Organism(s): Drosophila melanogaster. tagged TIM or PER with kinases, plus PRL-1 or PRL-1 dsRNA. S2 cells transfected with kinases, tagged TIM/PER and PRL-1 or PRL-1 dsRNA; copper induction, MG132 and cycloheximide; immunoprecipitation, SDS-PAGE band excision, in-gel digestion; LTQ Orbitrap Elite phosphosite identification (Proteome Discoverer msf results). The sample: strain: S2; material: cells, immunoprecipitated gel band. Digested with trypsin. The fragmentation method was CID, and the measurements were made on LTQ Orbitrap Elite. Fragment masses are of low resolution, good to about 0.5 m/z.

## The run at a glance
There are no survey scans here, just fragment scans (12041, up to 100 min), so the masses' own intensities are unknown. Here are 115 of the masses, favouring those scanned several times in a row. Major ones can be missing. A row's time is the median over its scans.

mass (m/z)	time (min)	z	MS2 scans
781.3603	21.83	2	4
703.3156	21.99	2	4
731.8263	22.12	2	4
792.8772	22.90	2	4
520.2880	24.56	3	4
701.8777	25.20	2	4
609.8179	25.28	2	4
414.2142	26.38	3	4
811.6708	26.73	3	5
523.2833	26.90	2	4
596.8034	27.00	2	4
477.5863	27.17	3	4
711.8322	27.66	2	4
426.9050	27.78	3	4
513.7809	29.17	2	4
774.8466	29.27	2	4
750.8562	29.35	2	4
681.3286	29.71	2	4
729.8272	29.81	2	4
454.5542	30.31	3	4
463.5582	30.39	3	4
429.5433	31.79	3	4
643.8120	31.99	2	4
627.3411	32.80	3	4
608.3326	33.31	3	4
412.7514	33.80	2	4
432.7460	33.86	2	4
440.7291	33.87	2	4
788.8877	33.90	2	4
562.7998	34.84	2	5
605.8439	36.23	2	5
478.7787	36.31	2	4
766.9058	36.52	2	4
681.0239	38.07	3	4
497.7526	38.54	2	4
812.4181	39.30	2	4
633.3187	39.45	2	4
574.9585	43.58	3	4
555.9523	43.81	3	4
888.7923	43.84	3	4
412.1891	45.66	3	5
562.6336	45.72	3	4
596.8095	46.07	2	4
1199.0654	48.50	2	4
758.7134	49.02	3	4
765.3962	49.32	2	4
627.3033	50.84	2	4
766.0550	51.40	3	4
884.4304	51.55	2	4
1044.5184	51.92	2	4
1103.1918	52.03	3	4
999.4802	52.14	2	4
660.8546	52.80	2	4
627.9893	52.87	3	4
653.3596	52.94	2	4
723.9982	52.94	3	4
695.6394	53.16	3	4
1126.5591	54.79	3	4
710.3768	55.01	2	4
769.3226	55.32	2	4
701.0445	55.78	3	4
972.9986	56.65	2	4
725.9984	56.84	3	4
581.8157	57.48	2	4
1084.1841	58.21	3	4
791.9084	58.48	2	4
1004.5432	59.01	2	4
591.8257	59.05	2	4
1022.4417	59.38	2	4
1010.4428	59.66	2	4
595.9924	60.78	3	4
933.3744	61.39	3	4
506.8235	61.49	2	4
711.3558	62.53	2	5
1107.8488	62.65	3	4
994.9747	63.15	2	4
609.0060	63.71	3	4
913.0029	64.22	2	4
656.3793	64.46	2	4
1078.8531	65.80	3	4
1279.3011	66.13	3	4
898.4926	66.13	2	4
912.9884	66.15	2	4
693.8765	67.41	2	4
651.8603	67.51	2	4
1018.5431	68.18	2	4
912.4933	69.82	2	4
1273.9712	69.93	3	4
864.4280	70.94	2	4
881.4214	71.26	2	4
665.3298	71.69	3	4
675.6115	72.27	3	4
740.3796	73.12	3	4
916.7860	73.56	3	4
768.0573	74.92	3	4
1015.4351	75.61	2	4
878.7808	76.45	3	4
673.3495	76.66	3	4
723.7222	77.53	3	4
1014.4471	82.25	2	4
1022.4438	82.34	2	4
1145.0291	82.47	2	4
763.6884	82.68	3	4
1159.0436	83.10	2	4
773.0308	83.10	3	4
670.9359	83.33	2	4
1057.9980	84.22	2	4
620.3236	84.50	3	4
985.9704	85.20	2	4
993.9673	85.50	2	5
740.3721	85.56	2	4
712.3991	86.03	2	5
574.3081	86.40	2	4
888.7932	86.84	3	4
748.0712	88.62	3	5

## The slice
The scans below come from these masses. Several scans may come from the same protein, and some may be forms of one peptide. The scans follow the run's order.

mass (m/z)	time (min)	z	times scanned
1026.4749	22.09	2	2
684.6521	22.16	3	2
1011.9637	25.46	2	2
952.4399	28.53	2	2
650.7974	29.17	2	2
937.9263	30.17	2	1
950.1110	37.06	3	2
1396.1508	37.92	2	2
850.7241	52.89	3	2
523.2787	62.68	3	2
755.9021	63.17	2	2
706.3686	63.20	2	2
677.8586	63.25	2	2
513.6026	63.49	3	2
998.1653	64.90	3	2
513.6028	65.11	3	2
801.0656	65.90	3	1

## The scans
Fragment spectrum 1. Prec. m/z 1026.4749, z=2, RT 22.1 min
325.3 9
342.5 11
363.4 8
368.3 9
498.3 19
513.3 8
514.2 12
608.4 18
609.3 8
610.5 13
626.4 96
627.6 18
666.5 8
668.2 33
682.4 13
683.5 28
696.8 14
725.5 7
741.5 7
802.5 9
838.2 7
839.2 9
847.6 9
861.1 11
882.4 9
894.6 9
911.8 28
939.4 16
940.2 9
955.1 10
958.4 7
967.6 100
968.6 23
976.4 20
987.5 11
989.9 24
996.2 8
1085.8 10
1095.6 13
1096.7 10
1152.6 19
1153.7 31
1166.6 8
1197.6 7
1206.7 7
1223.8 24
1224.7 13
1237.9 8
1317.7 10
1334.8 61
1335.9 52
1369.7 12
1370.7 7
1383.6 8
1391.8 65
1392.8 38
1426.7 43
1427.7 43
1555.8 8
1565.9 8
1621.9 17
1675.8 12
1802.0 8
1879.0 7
Peak assignments:
  498.3 y4
  626.4 y5 +Q
  741.5 y6 +D
  967.6 y8 +PE
  1152.6 y9 +K(+57.02)
  1223.8 y10 +A
  1391.8 y12 +PA
  696.8 y12++
  1621.9 y14 +TE
  1426.7 b13
  608.4 y5-H2O
  1206.7 y10-NH3
  802.5 y14-H2O++
  514.2 b5-H2O
  882.4 b9-H2O
  609.3 y5-H2O iso1
  627.6 y5 iso1
  968.6 y8 iso1
  1224.7 y10 iso1
  1392.8 y12 iso1
  1427.7 b13 iso1
Call: TAEETEPAAK(+57.02)PEDQPPER
Assignment confidence: low, 55%
Not ruled out: TAEETE(+57.02)PAAKPEDQPPER - very low, 10%; another sequence or form - very low, 35%
Too few site-determining ions to place the modification firmly.
Protein: Uncharacterized protein, isoform C (Dmel\CG30122, E1JGL8), if the peptide is right

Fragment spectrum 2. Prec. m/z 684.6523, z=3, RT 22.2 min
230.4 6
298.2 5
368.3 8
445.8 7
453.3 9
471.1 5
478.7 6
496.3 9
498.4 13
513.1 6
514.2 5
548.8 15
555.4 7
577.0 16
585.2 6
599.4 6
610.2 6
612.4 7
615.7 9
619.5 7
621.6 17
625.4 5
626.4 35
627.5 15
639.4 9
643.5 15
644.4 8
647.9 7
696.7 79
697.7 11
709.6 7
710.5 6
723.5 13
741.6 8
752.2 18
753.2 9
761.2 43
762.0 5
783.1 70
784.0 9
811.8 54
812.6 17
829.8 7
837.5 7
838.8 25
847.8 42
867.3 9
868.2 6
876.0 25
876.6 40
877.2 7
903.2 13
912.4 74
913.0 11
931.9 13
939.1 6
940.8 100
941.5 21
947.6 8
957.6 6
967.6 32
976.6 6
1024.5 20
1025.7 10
Peak assignments:
  498.4 y4
  626.4 y5 +Q
  1024.5 y8 +PE(+57.02)D
  577.0 y9++ +K
  612.4 y10++ +A
  696.7 y12++ +PA
  761.2 y13++ +E
  811.8 y14++ +T
  876.0 y15++ +E
  940.8 y16++ +E
  752.2 y13-H2O++
  643.5 b6-H2O
  627.5 y5 iso1
  644.4 b6-H2O iso1
  1025.7 y8 iso1
Call: TAEETEPAAKPE(+57.02)DQPPER
Assignment confidence: low, 40%
Not ruled out: TAEETEPAAKPED(+57.02)QPPER - very low, 20%; TAEETEPAAK(+57.02)PEDQPPER - very low, 10%; another sequence or form - very low, 30%
Too few site-determining ions to place the modification firmly.
Protein: Uncharacterized protein, isoform C (Dmel\CG30122, E1JGL8), if the peptide is right

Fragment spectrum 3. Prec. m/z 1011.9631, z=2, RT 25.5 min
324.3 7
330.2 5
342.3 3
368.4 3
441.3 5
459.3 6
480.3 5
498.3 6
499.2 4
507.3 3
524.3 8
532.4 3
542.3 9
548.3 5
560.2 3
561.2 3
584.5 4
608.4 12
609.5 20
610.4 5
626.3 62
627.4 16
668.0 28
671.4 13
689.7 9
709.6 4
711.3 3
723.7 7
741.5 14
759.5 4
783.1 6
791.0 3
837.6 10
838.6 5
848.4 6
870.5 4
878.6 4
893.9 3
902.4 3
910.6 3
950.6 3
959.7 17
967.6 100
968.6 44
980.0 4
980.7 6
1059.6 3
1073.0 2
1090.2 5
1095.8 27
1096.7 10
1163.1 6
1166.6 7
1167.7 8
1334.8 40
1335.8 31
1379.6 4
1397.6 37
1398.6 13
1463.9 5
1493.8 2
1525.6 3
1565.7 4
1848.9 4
Peak assignments:
  498.3 y4
  626.3 y5 +Q
  741.5 y6 +D
  870.5 y7 +E
  967.6 y8 +P
  1095.8 y9 +K
  548.3 y9++
  1166.6 y10 +A
  1334.8 y12 +PA
  668.0 y12++
  1463.9 y13 +E
  783.1 y14++ +T
  330.2 b3 +(+27.99)-TAE
  459.3 b4 +E
  560.2 b5 +T
  689.7 b6 +E
  1397.6 b13
  1525.6 b14 +Q
  1848.9 b17 +PPE
  480.3 y4-H2O
  608.4 y5-H2O
  609.5 y5-NH3
  950.6 y8-NH3
  441.3 b4-H2O
  542.3 b5-H2O
  671.4 b6-H2O
  910.6 b9-H2O
  1379.6 b13-H2O
  532.4 a5
  610.4 y5-NH3 iso1
  627.4 y5 iso1
  968.6 y8 iso1
  1096.7 y9 iso1
  1335.8 y12 iso1
  1398.6 b13 iso1
Call: (+27.99)-TAEETEPAAKPEDQPPER
Assignment confidence: medium, 70%
Not ruled out: T(+27.99)AEETEPAAKPEDQPPER - very low, 15%
Too few site-determining ions to place the modification firmly.
Protein: Uncharacterized protein, isoform C (Dmel\CG30122, E1JGL8)

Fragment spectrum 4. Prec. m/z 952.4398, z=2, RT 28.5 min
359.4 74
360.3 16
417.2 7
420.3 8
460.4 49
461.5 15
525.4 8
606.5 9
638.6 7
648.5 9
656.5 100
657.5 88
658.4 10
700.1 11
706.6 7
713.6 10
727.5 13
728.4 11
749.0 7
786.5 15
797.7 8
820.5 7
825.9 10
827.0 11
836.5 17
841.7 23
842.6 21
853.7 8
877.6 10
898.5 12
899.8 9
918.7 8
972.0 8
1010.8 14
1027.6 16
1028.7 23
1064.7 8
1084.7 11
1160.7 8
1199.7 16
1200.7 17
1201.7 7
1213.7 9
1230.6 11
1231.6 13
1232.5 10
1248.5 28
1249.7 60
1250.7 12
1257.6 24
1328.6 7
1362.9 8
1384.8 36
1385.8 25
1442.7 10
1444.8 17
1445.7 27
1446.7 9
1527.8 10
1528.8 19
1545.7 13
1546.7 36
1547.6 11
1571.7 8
Peak assignments:
  359.4 y3 +PSR
  460.4 y4 +T
  656.5 y6 +PV
  727.5 y7 +A
  841.7 y8 +N
  1027.6 y9 +E(+57.02)
  1084.7 y10 +G
  1199.7 y11 +D
  1384.8 y14 +GAG
  648.5 b7
  820.5 b9 +GD
  877.6 b10 +G
  1248.5 b13 +E(+57.02)NA
  1444.8 b15 +PV
  1545.7 b16 +T
  638.6 y6-H2O
  1160.7 b12-NH3
  1230.6 b13-H2O
  1231.6 b13-NH3
  1328.6 b14-NH3
  1527.8 b16-H2O
  1528.8 b16-NH3
  360.3 y3 iso1
  461.5 y4 iso1
  1232.5 b13-NH3 iso1
  1385.8 y14 iso1
Call: AYVEGGAGDGE(+57.02)NAPVTPSR
Assignment confidence: low, 40%
Not ruled out: (+57.02)-AYVEGGAGDGENAPVTPSR - very low, 15%; AYVEGGAGD(+57.02)GENAPVTPSR - very low, 10%; AYVE(+57.02)GGAGDGENAPVTPSR - very low, 5%; another sequence or form - very low, 30%
Too few site-determining ions to place the modification firmly.
Protein: Uncharacterized protein, isoform C (Dmel\CG30122, E1JGL8), if the peptide is right

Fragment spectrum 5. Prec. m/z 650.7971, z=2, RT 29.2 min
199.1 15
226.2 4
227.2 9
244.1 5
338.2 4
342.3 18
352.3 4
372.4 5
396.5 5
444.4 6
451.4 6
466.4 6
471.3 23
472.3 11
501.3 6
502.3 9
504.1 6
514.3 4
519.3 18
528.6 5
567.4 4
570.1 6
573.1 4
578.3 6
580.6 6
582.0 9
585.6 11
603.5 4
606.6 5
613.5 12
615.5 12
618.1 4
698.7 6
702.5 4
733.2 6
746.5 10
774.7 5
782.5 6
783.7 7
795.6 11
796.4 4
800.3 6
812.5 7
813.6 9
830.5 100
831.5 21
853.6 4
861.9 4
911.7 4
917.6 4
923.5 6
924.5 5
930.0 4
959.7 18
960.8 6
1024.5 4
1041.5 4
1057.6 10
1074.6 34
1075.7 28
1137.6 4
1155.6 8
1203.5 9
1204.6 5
Peak assignments:
  519.3 y4
  830.5 y7 +PTI
  959.7 y8 +E
  1074.6 y9 +D
  1203.5 y10 +E
  227.2 b2 +PE
  342.3 b3 +D
  471.3 b4 +E
  782.5 b7 +PTI
  911.7 b8 +E
  244.1 y2-NH3
  372.4 y3-H2O
  501.3 y4-H2O
  502.3 y4-NH3
  812.5 y7-H2O
  813.6 y7-NH3
  1057.6 y9-NH3
  1137.6 b10-NH3
  199.1 a2
  831.5 y7 iso1
  960.8 y8 iso1
  1075.7 y9 iso1
  1204.6 y10 iso1
Call: PEDEPTIEENK
Assignment confidence: high, 99%
Not ruled out: none found
Protein: Uncharacterized protein, isoform C (Dmel\CG30122, E1JGL8)

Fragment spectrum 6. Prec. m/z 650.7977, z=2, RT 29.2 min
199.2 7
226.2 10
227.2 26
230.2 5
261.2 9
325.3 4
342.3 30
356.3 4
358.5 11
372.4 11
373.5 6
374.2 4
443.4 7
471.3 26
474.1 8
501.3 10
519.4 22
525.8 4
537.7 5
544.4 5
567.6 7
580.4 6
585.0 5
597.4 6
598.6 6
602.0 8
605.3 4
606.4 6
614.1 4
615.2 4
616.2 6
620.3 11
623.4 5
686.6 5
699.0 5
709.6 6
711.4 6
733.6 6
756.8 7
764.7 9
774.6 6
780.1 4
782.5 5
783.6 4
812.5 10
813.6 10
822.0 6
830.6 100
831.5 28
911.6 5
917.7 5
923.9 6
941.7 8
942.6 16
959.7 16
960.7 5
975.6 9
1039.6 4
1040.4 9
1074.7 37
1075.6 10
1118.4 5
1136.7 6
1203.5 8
The same precursor as scan 5 and at about the same time. Shared peaks include scan 5's b4, b7, b8, y4, y7, y8, y9 and y10.
Peak assignments:
  261.2 y2 +NK
  519.4 y4 +EE
  733.6 y6 +TI
  830.6 y7 +P
  959.7 y8 +E
  1074.7 y9 +D
  1203.5 y10 +E
  227.2 b2 +PE
  342.3 b3 +D
  471.3 b4 +E
  782.5 b7 +PTI
  911.6 b8 +E
  1040.4 b9 +E
  372.4 y3-H2O
  501.3 y4-H2O
  358.5 y6-H2O++
  812.5 y7-H2O
  813.6 y7-NH3
  941.7 y8-H2O
  942.6 y8-NH3
  1136.7 b10-H2O
  199.2 a2
  443.4 a4
  831.5 y7 iso1
  960.7 y8 iso1
  1075.6 y9 iso1
Call: PEDEPTIEENK
Assignment confidence: high, 99%
Not ruled out: none found
Protein: Uncharacterized protein, isoform C (Dmel\CG30122, E1JGL8)

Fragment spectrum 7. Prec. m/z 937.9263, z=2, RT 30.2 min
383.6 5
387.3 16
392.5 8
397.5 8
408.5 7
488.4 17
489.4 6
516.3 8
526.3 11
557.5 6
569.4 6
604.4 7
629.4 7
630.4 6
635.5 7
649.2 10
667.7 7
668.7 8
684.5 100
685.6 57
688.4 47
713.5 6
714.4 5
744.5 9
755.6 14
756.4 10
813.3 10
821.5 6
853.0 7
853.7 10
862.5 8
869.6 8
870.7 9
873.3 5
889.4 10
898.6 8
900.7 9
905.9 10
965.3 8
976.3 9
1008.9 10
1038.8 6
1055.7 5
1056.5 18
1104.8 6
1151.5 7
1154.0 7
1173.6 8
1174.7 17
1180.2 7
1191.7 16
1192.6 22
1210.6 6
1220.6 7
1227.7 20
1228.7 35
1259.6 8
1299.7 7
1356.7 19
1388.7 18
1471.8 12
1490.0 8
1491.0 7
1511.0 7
Peak assignments:
  387.3 y3 +PS(+27.99)R
  488.4 y4 +T
  684.5 y6 +PV
  755.6 y7 +A
  869.6 y8 +N
  1055.7 y10 +GE
  1227.7 y12 +GD
  1191.7 b13
  569.4 y5-H2O
  1210.6 y12-NH3
  688.4 b8-NH3
  1173.6 b13-H2O
  1174.7 b13-NH3
  1471.8 b16-NH3
  489.4 y4 iso1
  685.6 y6 iso1
Call: AYVEGGAGDGENAPVTPS(+27.99)R
Assignment confidence: very low, 35%
Not ruled out: another sequence or form - medium, 65%
Protein: Uncharacterized protein, isoform C (Dmel\CG30122, E1JGL8), if the peptide is right

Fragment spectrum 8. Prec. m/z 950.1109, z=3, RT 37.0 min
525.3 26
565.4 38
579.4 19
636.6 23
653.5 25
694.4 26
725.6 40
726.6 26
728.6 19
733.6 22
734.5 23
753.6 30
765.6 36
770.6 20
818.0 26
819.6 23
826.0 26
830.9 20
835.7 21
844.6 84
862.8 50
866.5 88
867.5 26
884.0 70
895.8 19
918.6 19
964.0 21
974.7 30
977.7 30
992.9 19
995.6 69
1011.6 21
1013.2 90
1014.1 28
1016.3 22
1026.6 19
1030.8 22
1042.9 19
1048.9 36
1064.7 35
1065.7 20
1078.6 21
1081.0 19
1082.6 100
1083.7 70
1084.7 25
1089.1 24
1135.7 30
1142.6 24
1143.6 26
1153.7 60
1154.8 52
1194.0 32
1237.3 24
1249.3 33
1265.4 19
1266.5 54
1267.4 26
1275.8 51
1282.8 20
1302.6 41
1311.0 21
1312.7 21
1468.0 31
Peak assignments:
  565.4 y5
  694.4 y6 +E
  765.6 y7 +A
  866.5 y8 +T
  995.6 y9 +E
  1082.6 y10 +S
  1153.7 y11 +A
  1282.8 y12 +E
  1013.2 y19++
  1048.9 y20++ +A
  1311.0 y25++
  753.6 b7
  733.6 b14++
  884.0 b17++ +TEA
  1042.9 b20++ +SET
  1142.6 b22++ +AE
  918.6 b18-H2O++
  867.5 y8 iso1
  1083.7 y10 iso1
  1154.8 y11 iso1
Call: VEAPAE(+57.02)VAKPESEATEASETAETSTEK
Assignment confidence: very low, 25%
Not ruled out: VE(+57.02)APAEVAKPESEATEASETAETSTEK - very low, 20%; (+57.02)-VEAPAEVAKPESEATEASETAETSTEK - very low, 10%; another sequence or form - low, 45%
Too few site-determining ions to place the modification firmly.
Protein: a variant or close relative of Uncharacterized protein, isoform C (Dmel\CG30122, E1JGL8), if the peptide is right

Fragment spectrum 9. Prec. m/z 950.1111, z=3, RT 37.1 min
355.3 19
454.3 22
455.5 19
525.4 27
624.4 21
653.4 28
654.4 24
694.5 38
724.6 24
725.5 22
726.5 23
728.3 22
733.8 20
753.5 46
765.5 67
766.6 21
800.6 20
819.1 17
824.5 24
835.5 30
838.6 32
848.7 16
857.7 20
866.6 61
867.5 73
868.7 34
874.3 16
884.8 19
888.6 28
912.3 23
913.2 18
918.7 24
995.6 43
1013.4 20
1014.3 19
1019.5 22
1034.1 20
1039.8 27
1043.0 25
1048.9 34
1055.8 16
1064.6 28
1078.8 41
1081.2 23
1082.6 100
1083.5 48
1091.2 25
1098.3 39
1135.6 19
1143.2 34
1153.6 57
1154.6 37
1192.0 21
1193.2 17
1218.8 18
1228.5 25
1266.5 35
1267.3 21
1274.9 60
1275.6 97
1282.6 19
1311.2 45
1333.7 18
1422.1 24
Peak assignments:
  694.5 y6
  765.5 y7 +A
  866.6 y8 +T
  995.6 y9 +E
  1082.6 y10 +S
  1153.6 y11 +A
  1282.6 y12 +E
  728.3 y14++ +AT
  1013.4 y19++
  1048.9 y20++ +A
  1098.3 y21++ +V
  1275.6 y24++ +PAE(+57.02)
  753.5 b7
  824.5 b8 +A
  525.4 b10++ +KP
  733.8 b14++
  848.7 b16++ +TE
  1135.6 y11-H2O
  1039.8 y20-H2O++
  724.6 b14-H2O++
  918.7 b18-H2O++
  766.6 y7 iso1
  1083.5 y10 iso1
  1154.6 y11 iso1
Call: VEAPAE(+57.02)VAKPESEATEASETAETSTEK
Assignment confidence: low, 40%
Not ruled out: (+57.02)-VEAPAEVAKPESEATEASETAETSTEK - very low, 20%; VE(+57.02)APAEVAKPESEATEASETAETSTEK - very low, 5%; another sequence or form - very low, 35%
Too few site-determining ions to place the modification firmly.
Protein: a variant or close relative of Uncharacterized protein, isoform C (Dmel\CG30122, E1JGL8), if the peptide is right

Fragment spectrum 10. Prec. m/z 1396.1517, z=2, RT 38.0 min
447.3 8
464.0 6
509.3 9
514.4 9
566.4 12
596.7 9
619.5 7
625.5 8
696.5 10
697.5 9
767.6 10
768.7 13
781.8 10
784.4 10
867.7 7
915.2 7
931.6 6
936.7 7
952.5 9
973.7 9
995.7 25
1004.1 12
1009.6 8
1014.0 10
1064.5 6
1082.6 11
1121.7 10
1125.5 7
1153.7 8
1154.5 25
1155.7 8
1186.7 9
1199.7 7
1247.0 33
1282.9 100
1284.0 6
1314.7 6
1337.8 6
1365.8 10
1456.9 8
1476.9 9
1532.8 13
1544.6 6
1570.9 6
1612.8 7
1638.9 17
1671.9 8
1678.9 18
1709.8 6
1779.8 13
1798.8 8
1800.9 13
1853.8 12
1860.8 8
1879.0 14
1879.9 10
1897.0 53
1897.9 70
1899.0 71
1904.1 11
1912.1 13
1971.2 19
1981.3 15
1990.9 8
Peak assignments:
  995.7 y9
  1082.6 y10 +S
  1153.7 y11 +A
  1282.9 y12 +E
  1897.0 y18
  1247.0 y24++
  696.5 b7
  767.6 b8 +A
  1121.7 b11 +KPE
  1337.8 b13 +SE
  1638.9 b16 +ATE
  1709.8 b17 +A
  447.3 y4-NH3
  1064.5 y10-H2O
  1365.8 y13-H2O
  1879.0 y18-H2O
  1004.1 y19-H2O++
  867.7 a9
  1284.0 y12 iso1
  1879.9 y18-H2O iso1
Call: VEAPAEVAKPESEATEASETAETSTEK
Assignment confidence: fairly high, 90%
Not ruled out: none found
Protein: a variant or close relative of Uncharacterized protein, isoform C (Dmel\CG30122, E1JGL8)

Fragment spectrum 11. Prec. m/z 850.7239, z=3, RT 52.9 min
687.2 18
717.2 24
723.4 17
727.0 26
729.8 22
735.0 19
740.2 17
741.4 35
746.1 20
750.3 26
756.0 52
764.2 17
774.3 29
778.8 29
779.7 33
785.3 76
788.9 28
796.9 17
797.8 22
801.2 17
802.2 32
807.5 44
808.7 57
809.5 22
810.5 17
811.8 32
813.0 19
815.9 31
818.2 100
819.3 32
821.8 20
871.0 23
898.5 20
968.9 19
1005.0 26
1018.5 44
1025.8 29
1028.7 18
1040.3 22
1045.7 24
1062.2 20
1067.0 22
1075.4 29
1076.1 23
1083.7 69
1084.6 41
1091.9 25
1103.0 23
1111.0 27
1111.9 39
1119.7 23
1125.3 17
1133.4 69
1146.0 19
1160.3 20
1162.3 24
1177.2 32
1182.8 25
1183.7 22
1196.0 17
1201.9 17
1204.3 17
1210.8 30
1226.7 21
Peak assignments: no assignments
Call: no reliable match

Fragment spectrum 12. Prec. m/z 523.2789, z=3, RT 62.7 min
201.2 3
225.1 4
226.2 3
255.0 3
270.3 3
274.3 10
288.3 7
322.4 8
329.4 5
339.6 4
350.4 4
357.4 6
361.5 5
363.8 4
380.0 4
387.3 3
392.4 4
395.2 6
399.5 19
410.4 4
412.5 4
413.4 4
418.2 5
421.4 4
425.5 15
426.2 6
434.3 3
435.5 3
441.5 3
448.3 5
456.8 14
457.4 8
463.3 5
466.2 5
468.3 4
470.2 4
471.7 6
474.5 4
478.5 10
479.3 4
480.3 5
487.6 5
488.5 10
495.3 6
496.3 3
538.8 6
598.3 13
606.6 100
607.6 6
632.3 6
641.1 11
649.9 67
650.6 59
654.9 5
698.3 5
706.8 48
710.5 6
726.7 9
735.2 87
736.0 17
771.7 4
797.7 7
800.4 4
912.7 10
Peak assignments:
  288.3 y2 +LR
  425.5 y3 +H
  710.5 y5 +D(+57.02)L
  797.7 y6 +S
  399.5 y6++
  912.7 y7 +D
  456.8 y7++
  606.6 y9++ +WL
  649.9 y10++ +S
  706.8 y11++ +L
  735.2 y12++ +G
  270.3 b3 +VGL
  357.4 b4 +S
  771.7 b7 +WLD
  641.1 b11++ or y10-H2O++
Call: VGLSWLDSD(+57.02)LHLR
Assignment confidence: medium, 80%
Not ruled out: VGLSWLDSDLH(+57.02)LR - very low, 5%
Too few site-determining ions to place the modification firmly.
Protein: Uncharacterized protein, isoform C (Dmel\CG30122, E1JGL8)

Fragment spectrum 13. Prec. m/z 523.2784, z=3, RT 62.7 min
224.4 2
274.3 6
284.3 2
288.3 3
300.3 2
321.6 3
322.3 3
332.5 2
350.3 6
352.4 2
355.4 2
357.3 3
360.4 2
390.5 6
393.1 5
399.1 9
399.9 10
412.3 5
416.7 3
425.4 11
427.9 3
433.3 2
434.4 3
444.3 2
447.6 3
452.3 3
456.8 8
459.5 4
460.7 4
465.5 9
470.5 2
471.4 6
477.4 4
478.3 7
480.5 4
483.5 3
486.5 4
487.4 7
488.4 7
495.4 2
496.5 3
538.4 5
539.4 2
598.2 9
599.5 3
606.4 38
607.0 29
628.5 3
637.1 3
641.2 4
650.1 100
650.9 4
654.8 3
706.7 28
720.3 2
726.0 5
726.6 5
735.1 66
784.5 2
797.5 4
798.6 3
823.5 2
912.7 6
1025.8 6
Peak assignments: no assignments
Call: not identified

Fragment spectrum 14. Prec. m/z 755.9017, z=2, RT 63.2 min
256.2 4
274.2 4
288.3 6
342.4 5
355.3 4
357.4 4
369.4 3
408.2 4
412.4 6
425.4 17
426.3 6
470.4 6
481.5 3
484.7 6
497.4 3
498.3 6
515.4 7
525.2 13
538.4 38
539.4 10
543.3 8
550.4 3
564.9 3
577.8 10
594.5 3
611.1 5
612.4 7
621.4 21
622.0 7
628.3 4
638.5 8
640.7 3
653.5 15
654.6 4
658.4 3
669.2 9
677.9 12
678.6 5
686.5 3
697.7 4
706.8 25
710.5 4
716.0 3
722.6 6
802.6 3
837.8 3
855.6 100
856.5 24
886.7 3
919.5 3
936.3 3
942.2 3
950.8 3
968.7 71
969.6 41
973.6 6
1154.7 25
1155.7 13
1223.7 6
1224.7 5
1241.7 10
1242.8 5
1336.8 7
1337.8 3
Peak assignments:
  288.3 y2 +LR
  425.4 y3 +H
  538.4 y4 +L
  653.5 y5 +D
  855.6 y7 +DS
  968.7 y8 +L
  1154.7 y9 +W
  577.8 y9++
  1241.7 y10 +S
  621.4 y10++
  677.9 y11++ +L
  706.8 y12++ +G
  357.4 b4
  543.3 b5 +W
  973.6 b9
  525.2 b5-H2O
  638.5 b6-H2O
  515.4 a5
  669.2 b12++ or y11-H2O++
  426.3 y3 iso1
  539.4 y4 iso1
  654.6 y5 iso1
  856.5 y7 iso1
  969.6 y8 iso1
  1155.7 y9 iso1
  1242.8 y10 iso1
Call: VGLSWLDSDLHLR
Assignment confidence: high, 99%
Not ruled out: none found
Protein: Uncharacterized protein, isoform C (Dmel\CG30122, E1JGL8)

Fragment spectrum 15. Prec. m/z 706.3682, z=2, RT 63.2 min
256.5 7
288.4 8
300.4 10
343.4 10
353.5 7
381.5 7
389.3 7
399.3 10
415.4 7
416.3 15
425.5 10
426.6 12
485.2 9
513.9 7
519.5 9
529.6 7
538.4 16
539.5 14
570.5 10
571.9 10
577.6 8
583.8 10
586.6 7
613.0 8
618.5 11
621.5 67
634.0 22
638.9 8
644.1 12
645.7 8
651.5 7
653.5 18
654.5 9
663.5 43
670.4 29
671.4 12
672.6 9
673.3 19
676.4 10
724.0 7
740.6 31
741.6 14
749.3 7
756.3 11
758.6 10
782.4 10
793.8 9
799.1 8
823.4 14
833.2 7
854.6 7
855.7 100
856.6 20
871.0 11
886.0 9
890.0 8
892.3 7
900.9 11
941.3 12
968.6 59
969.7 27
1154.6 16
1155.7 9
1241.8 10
Compared with scan 14, the neutral mass is about 99.07 Da lighter. Recurring here: scan 14's y3, y4, y5, y7, y8, y9, y10 and y10++.
Peak assignments:
  288.4 y2 +LR
  425.5 y3 +H
  538.4 y4 +L
  653.5 y5 +D
  740.6 y6 +S
  855.7 y7 +D
  968.6 y8 +L
  1154.6 y9 +W
  1241.8 y10 +S
  621.5 y10++
  416.3 a4
  529.6 a5
  856.6 y7 iso1
  969.7 y8 iso1
  1155.7 y9 iso1
Call: GLSWLDSDLHLR
Assignment confidence: high, 99%
Not ruled out: none found
Protein: Uncharacterized protein, isoform C (Dmel\CG30122, E1JGL8)

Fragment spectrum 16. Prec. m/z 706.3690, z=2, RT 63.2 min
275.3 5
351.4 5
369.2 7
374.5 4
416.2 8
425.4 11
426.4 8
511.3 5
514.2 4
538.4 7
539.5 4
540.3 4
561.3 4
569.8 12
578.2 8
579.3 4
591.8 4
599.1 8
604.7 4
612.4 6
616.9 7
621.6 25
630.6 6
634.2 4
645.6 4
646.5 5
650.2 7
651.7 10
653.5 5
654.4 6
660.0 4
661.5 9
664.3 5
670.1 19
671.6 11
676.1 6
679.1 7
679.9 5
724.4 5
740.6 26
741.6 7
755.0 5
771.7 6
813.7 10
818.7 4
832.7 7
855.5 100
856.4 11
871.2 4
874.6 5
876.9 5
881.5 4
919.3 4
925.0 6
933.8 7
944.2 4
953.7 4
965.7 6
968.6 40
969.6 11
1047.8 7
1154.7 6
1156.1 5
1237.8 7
The same precursor as scan 15 and at about the same time. The peaks in common include that scan's y3, y4, y5, y6, y7, y8, y9 and y10++.
Peak assignments:
  425.4 y3 +HLR
  538.4 y4 +L
  653.5 y5 +D
  740.6 y6 +S
  855.5 y7 +D
  968.6 y8 +L
  1154.7 y9 +W
  621.6 y10++ +S
  874.6 b8
  1237.8 b11 +LHL
  654.4 b6-H2O
  416.2 a4
Call: GLSWLDSDLHLR
Assignment confidence: high, 99%
Not ruled out: none found
Protein: Uncharacterized protein, isoform C (Dmel\CG30122, E1JGL8)

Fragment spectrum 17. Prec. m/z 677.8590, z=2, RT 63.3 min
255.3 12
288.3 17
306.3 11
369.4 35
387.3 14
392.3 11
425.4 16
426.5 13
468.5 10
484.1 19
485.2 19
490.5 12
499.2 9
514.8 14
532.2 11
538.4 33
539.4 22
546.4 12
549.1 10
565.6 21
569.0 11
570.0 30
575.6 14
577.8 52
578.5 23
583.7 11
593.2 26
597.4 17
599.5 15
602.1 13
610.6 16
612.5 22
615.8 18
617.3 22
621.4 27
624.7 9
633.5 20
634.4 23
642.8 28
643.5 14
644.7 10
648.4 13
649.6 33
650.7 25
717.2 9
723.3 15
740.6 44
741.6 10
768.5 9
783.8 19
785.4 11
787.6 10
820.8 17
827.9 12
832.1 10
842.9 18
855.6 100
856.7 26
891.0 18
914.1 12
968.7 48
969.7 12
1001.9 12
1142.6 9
Relative to scan 15, the neutral mass is about 57.02 Da lighter. The peaks in common include that scan's y2, y3, y4, y6, y7, y8 and y10++.
Peak assignments:
  288.3 y2 +LR
  425.4 y3 +H
  538.4 y4 +L
  740.6 y6 +SD
  855.6 y7 +D
  968.7 y8 +L
  577.8 y9++ +W
  621.4 y10++ +S
  387.3 b3 +LSW
  369.4 b3-H2O
  597.4 b5-H2O
  741.6 y6 iso1
  856.7 y7 iso1
  969.7 y8 iso1
Call: LSWLDSDLHLR
Assignment confidence: high, 99%
Not ruled out: none found
Protein: Uncharacterized protein, isoform C (Dmel\CG30122, E1JGL8)

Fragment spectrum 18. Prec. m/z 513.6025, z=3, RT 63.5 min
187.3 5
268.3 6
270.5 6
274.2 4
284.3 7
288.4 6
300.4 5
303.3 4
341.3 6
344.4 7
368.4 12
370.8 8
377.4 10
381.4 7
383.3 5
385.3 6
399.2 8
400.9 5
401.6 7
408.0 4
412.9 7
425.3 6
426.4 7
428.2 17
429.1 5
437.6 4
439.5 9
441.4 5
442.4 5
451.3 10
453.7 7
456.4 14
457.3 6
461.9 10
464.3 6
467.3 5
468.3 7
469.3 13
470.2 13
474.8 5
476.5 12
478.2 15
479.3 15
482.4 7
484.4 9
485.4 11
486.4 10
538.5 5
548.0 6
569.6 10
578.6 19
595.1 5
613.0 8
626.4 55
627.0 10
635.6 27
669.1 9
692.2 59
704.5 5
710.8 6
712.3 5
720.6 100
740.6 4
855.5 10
Against scan 14, the neutral mass is about 28.00 Da heavier. The peaks in common include that scan's y3 and y7. Moved by the same mass, divided by the ion's charge: scan 14's b4 to 385.3, y10++ to 635.6, y11++ to 692.2, y12++ to 720.6.
Peak assignments:
  425.3 y3 +HLR
  370.8 y6++ +SDL
  855.5 y7 +D
  428.2 y7++
  635.6 y10++ +S(+27.99)WL
  692.2 y11++ +L
  461.9 y11+++
  720.6 y12++ +G
  385.3 b4
  626.4 b11++
Call: VGLS(+27.99)WLDSDLHLR
Assignment confidence: fairly high, 90%
Not ruled out: none found
Protein: Uncharacterized protein, isoform C (Dmel\CG30122, E1JGL8)

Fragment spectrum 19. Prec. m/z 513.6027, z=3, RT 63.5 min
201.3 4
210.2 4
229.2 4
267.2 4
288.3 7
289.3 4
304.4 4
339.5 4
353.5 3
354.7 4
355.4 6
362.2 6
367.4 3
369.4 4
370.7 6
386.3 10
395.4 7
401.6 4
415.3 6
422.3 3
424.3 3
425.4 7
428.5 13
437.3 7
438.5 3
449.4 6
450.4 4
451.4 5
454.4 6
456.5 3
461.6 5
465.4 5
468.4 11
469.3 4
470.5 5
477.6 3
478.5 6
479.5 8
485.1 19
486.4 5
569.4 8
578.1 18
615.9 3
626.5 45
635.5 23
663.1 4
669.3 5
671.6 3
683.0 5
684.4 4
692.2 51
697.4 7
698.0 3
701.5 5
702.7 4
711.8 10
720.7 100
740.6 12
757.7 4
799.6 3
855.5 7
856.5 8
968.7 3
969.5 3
Same precursor as scan 18 and at about the same time. The peaks in common include scan 18's b11++, y3, y7, y7++, y11++ and y12++.
Peak assignments:
  288.3 y2 +LR
  425.4 y3 +H
  740.6 y6 +SDL
  855.5 y7 +D
  428.5 y7++
  968.7 y8 +L
  485.1 y8++
  578.1 y9++ +W
  692.2 y11++ +LS(+27.99)
  720.7 y12++ +G
  684.4 b6
  799.6 b7 +D
  626.5 b11++
  711.8 y12-H2O++
  367.4 b4-H2O
  635.5 y10++ or y5-H2O
Call: VGLS(+27.99)WLDSDLHLR
Assignment confidence: fairly high, 90%
Not ruled out: none found
Protein: Uncharacterized protein, isoform C (Dmel\CG30122, E1JGL8)

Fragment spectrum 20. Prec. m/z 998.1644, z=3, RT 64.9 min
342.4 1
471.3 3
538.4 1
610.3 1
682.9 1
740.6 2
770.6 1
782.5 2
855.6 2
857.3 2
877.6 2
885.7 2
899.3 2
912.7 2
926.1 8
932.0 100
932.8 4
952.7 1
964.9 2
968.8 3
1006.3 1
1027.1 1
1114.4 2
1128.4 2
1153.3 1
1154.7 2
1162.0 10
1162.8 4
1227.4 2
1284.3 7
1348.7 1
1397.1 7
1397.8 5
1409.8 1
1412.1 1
Relative to scan 14, the neutral mass is about 1481.68 Da heavier. Shared peaks include scan 14's y7, y8 and y9.
Peak assignments:
  855.6 y7
  968.8 y8 +L
  1154.7 y9 +W
  1397.1 y24++
  964.9 y25+++ +V
  1162.0 y20++ or b21-H2O++
Call: TVPEDEPTIEENKVGLSWLDSDLHLR
Assignment confidence: fairly high, 90%
Not ruled out: none found
Protein: Uncharacterized protein, isoform C (Dmel\CG30122, E1JGL8)

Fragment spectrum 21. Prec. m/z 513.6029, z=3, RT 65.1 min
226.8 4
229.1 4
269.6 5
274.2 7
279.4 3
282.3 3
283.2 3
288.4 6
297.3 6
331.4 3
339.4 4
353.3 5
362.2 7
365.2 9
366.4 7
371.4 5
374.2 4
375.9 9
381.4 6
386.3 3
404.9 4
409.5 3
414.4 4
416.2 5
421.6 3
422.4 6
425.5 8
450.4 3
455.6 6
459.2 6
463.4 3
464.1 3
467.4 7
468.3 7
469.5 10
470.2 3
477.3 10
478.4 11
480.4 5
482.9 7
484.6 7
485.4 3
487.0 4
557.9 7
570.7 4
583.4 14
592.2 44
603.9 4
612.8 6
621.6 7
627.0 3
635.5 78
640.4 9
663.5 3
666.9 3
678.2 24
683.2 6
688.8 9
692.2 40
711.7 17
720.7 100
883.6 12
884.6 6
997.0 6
Same precursor as scan 18, but 2 min later. A modification may sit on another residue here, which would move the fragments between the two sites. Shared peaks include that scan's y10++, y11++ and y12++.
Peak assignments:
  883.6 y7
  592.2 y9++ +WL
  635.5 y10++ +S
  692.2 y11++ +L
  720.7 y12++ +G
  375.9 y6-H2O++
  711.7 y12-H2O++ or y12-NH3++
  884.6 y7 iso1
Call: VGLSWLDS(+27.99)DLHLR
Assignment confidence: medium, 80%
Not ruled out: another sequence or form - very low, 20%
Protein: Uncharacterized protein, isoform C (Dmel\CG30122, E1JGL8), if the peptide is right

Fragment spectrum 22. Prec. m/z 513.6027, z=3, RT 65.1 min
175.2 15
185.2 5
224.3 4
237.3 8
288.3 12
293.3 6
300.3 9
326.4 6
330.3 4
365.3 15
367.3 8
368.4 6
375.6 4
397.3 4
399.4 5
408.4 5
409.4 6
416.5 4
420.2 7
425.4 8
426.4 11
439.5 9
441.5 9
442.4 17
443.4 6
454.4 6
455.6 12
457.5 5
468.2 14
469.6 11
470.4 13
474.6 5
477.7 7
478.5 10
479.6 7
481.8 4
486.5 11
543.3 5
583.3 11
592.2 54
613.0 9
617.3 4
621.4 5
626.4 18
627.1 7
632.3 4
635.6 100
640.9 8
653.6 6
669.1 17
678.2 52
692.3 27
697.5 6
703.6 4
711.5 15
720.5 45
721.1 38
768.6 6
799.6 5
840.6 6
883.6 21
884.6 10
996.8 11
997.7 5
The same precursor as scan 19, but 2 min later. A modification may sit on another residue here, which would move the fragments between the two sites. Recurring here: scan 19's y2, y3, y11++ and y12++.
Peak assignments:
  175.2 y1 +R
  288.3 y2 +L
  425.4 y3 +H
  653.6 y5 +DL
  768.6 y6 +S(+27.99)
  883.6 y7 +D
  442.4 y7++
  996.8 y8 +L
  592.2 y9++ +W
  635.6 y10++ +S
  692.3 y11++ +L
  720.5 y12++ +G
  543.3 b5
  408.4 y3-NH3
  711.5 y12-H2O++
  626.4 b11++ or y10-H2O++
  884.6 y7 iso1
  997.7 y8 iso1
Call: VGLSWLDS(+27.99)DLHLR
Assignment confidence: fairly high, 85%
Not ruled out: another sequence or form - very low, 15%
Protein: Uncharacterized protein, isoform C (Dmel\CG30122, E1JGL8)

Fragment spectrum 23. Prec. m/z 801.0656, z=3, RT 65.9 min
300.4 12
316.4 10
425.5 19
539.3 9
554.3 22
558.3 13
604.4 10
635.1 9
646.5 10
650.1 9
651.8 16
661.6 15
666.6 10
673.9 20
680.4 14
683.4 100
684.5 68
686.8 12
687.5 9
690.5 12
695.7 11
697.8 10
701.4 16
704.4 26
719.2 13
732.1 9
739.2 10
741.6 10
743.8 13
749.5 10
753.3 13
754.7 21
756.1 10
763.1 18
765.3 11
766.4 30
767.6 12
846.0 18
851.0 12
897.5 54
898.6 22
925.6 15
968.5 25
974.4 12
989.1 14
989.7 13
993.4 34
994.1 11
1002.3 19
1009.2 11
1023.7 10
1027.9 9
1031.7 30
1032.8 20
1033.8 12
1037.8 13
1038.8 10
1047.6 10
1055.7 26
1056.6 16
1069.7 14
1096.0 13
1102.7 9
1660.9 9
Peak assignments:
  554.3 y4
  683.4 y5 +E
  897.5 y7 +TL
  968.5 y8 +A
  1055.7 y9 +S
  1002.3 y17++
  701.4 y18+++ +V
  300.4 b2 +IW
  704.4 b6
  1031.7 b9 +DLV
  673.9 b11++ +WE
  989.1 b17++
  851.0 b15-H2O++
  1023.7 b18-H2O++
  898.6 y7 iso1
  1056.6 y9 iso1
Call: IWVPHADLVWESATLEESYR
Assignment confidence: high, 99%
Not ruled out: none found
Protein: Dilute class unconventional myosin, isoform C (didum, A1Z6Z8)

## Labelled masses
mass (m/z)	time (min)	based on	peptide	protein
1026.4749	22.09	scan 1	TAEETEPAAK(+57.02)PEDQPPER (uncertain)	Uncharacterized protein, isoform C (E1JGL8), if the peptide is right
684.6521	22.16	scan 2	TAEETEPAAKPE(+57.02)DQPPER (only a guess)	Uncharacterized protein, isoform C (E1JGL8), if the peptide is right
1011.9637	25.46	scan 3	(+27.99)-TAEETEPAAKPEDQPPER (site uncertain)	Uncharacterized protein, isoform C (E1JGL8)
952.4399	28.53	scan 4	AYVEGGAGDGE(+57.02)NAPVTPSR (only a guess)	Uncharacterized protein, isoform C (E1JGL8), if the peptide is right
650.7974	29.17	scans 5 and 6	PEDEPTIEENK	Uncharacterized protein, isoform C (E1JGL8)
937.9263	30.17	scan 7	AYVEGGAGDGENAPVTPS(+27.99)R (only a guess)	Uncharacterized protein, isoform C (E1JGL8), if the peptide is right
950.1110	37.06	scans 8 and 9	VEAPAE(+57.02)VAKPESEATEASETAETSTEK (only a guess)	a variant or close relative of Uncharacterized protein, isoform C (E1JGL8), if the peptide is right
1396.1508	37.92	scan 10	VEAPAEVAKPESEATEASETAETSTEK	a variant or close relative of Uncharacterized protein, isoform C (E1JGL8)
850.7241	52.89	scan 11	unlabelled	-
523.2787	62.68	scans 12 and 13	VGLSWLDSD(+57.02)LHLR (site uncertain)	Uncharacterized protein, isoform C (E1JGL8)
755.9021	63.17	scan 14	VGLSWLDSDLHLR	Uncharacterized protein, isoform C (E1JGL8)
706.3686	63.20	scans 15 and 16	GLSWLDSDLHLR	Uncharacterized protein, isoform C (E1JGL8)
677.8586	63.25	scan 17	LSWLDSDLHLR	Uncharacterized protein, isoform C (E1JGL8)
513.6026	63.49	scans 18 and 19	VGLS(+27.99)WLDSDLHLR	Uncharacterized protein, isoform C (E1JGL8)
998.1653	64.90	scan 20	TVPEDEPTIEENKVGLSWLDSDLHLR	Uncharacterized protein, isoform C (E1JGL8)
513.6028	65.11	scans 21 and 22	VGLSWLDS(+27.99)DLHLR	Uncharacterized protein, isoform C (E1JGL8)
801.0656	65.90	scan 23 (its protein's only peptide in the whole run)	IWVPHADLVWESATLEESYR	didum (rests on one peptide)

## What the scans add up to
- Scans 3, 5, 6, 10, 12, 14, 15, 16, 17, 18, 19, 20 and 22: 7 peptides of Uncharacterized protein, isoform C (Dmel\CG30122, E1JGL8) or of its close relatives. Scans 1, 2, 4, 7, 8, 9 and 21 may belong here too.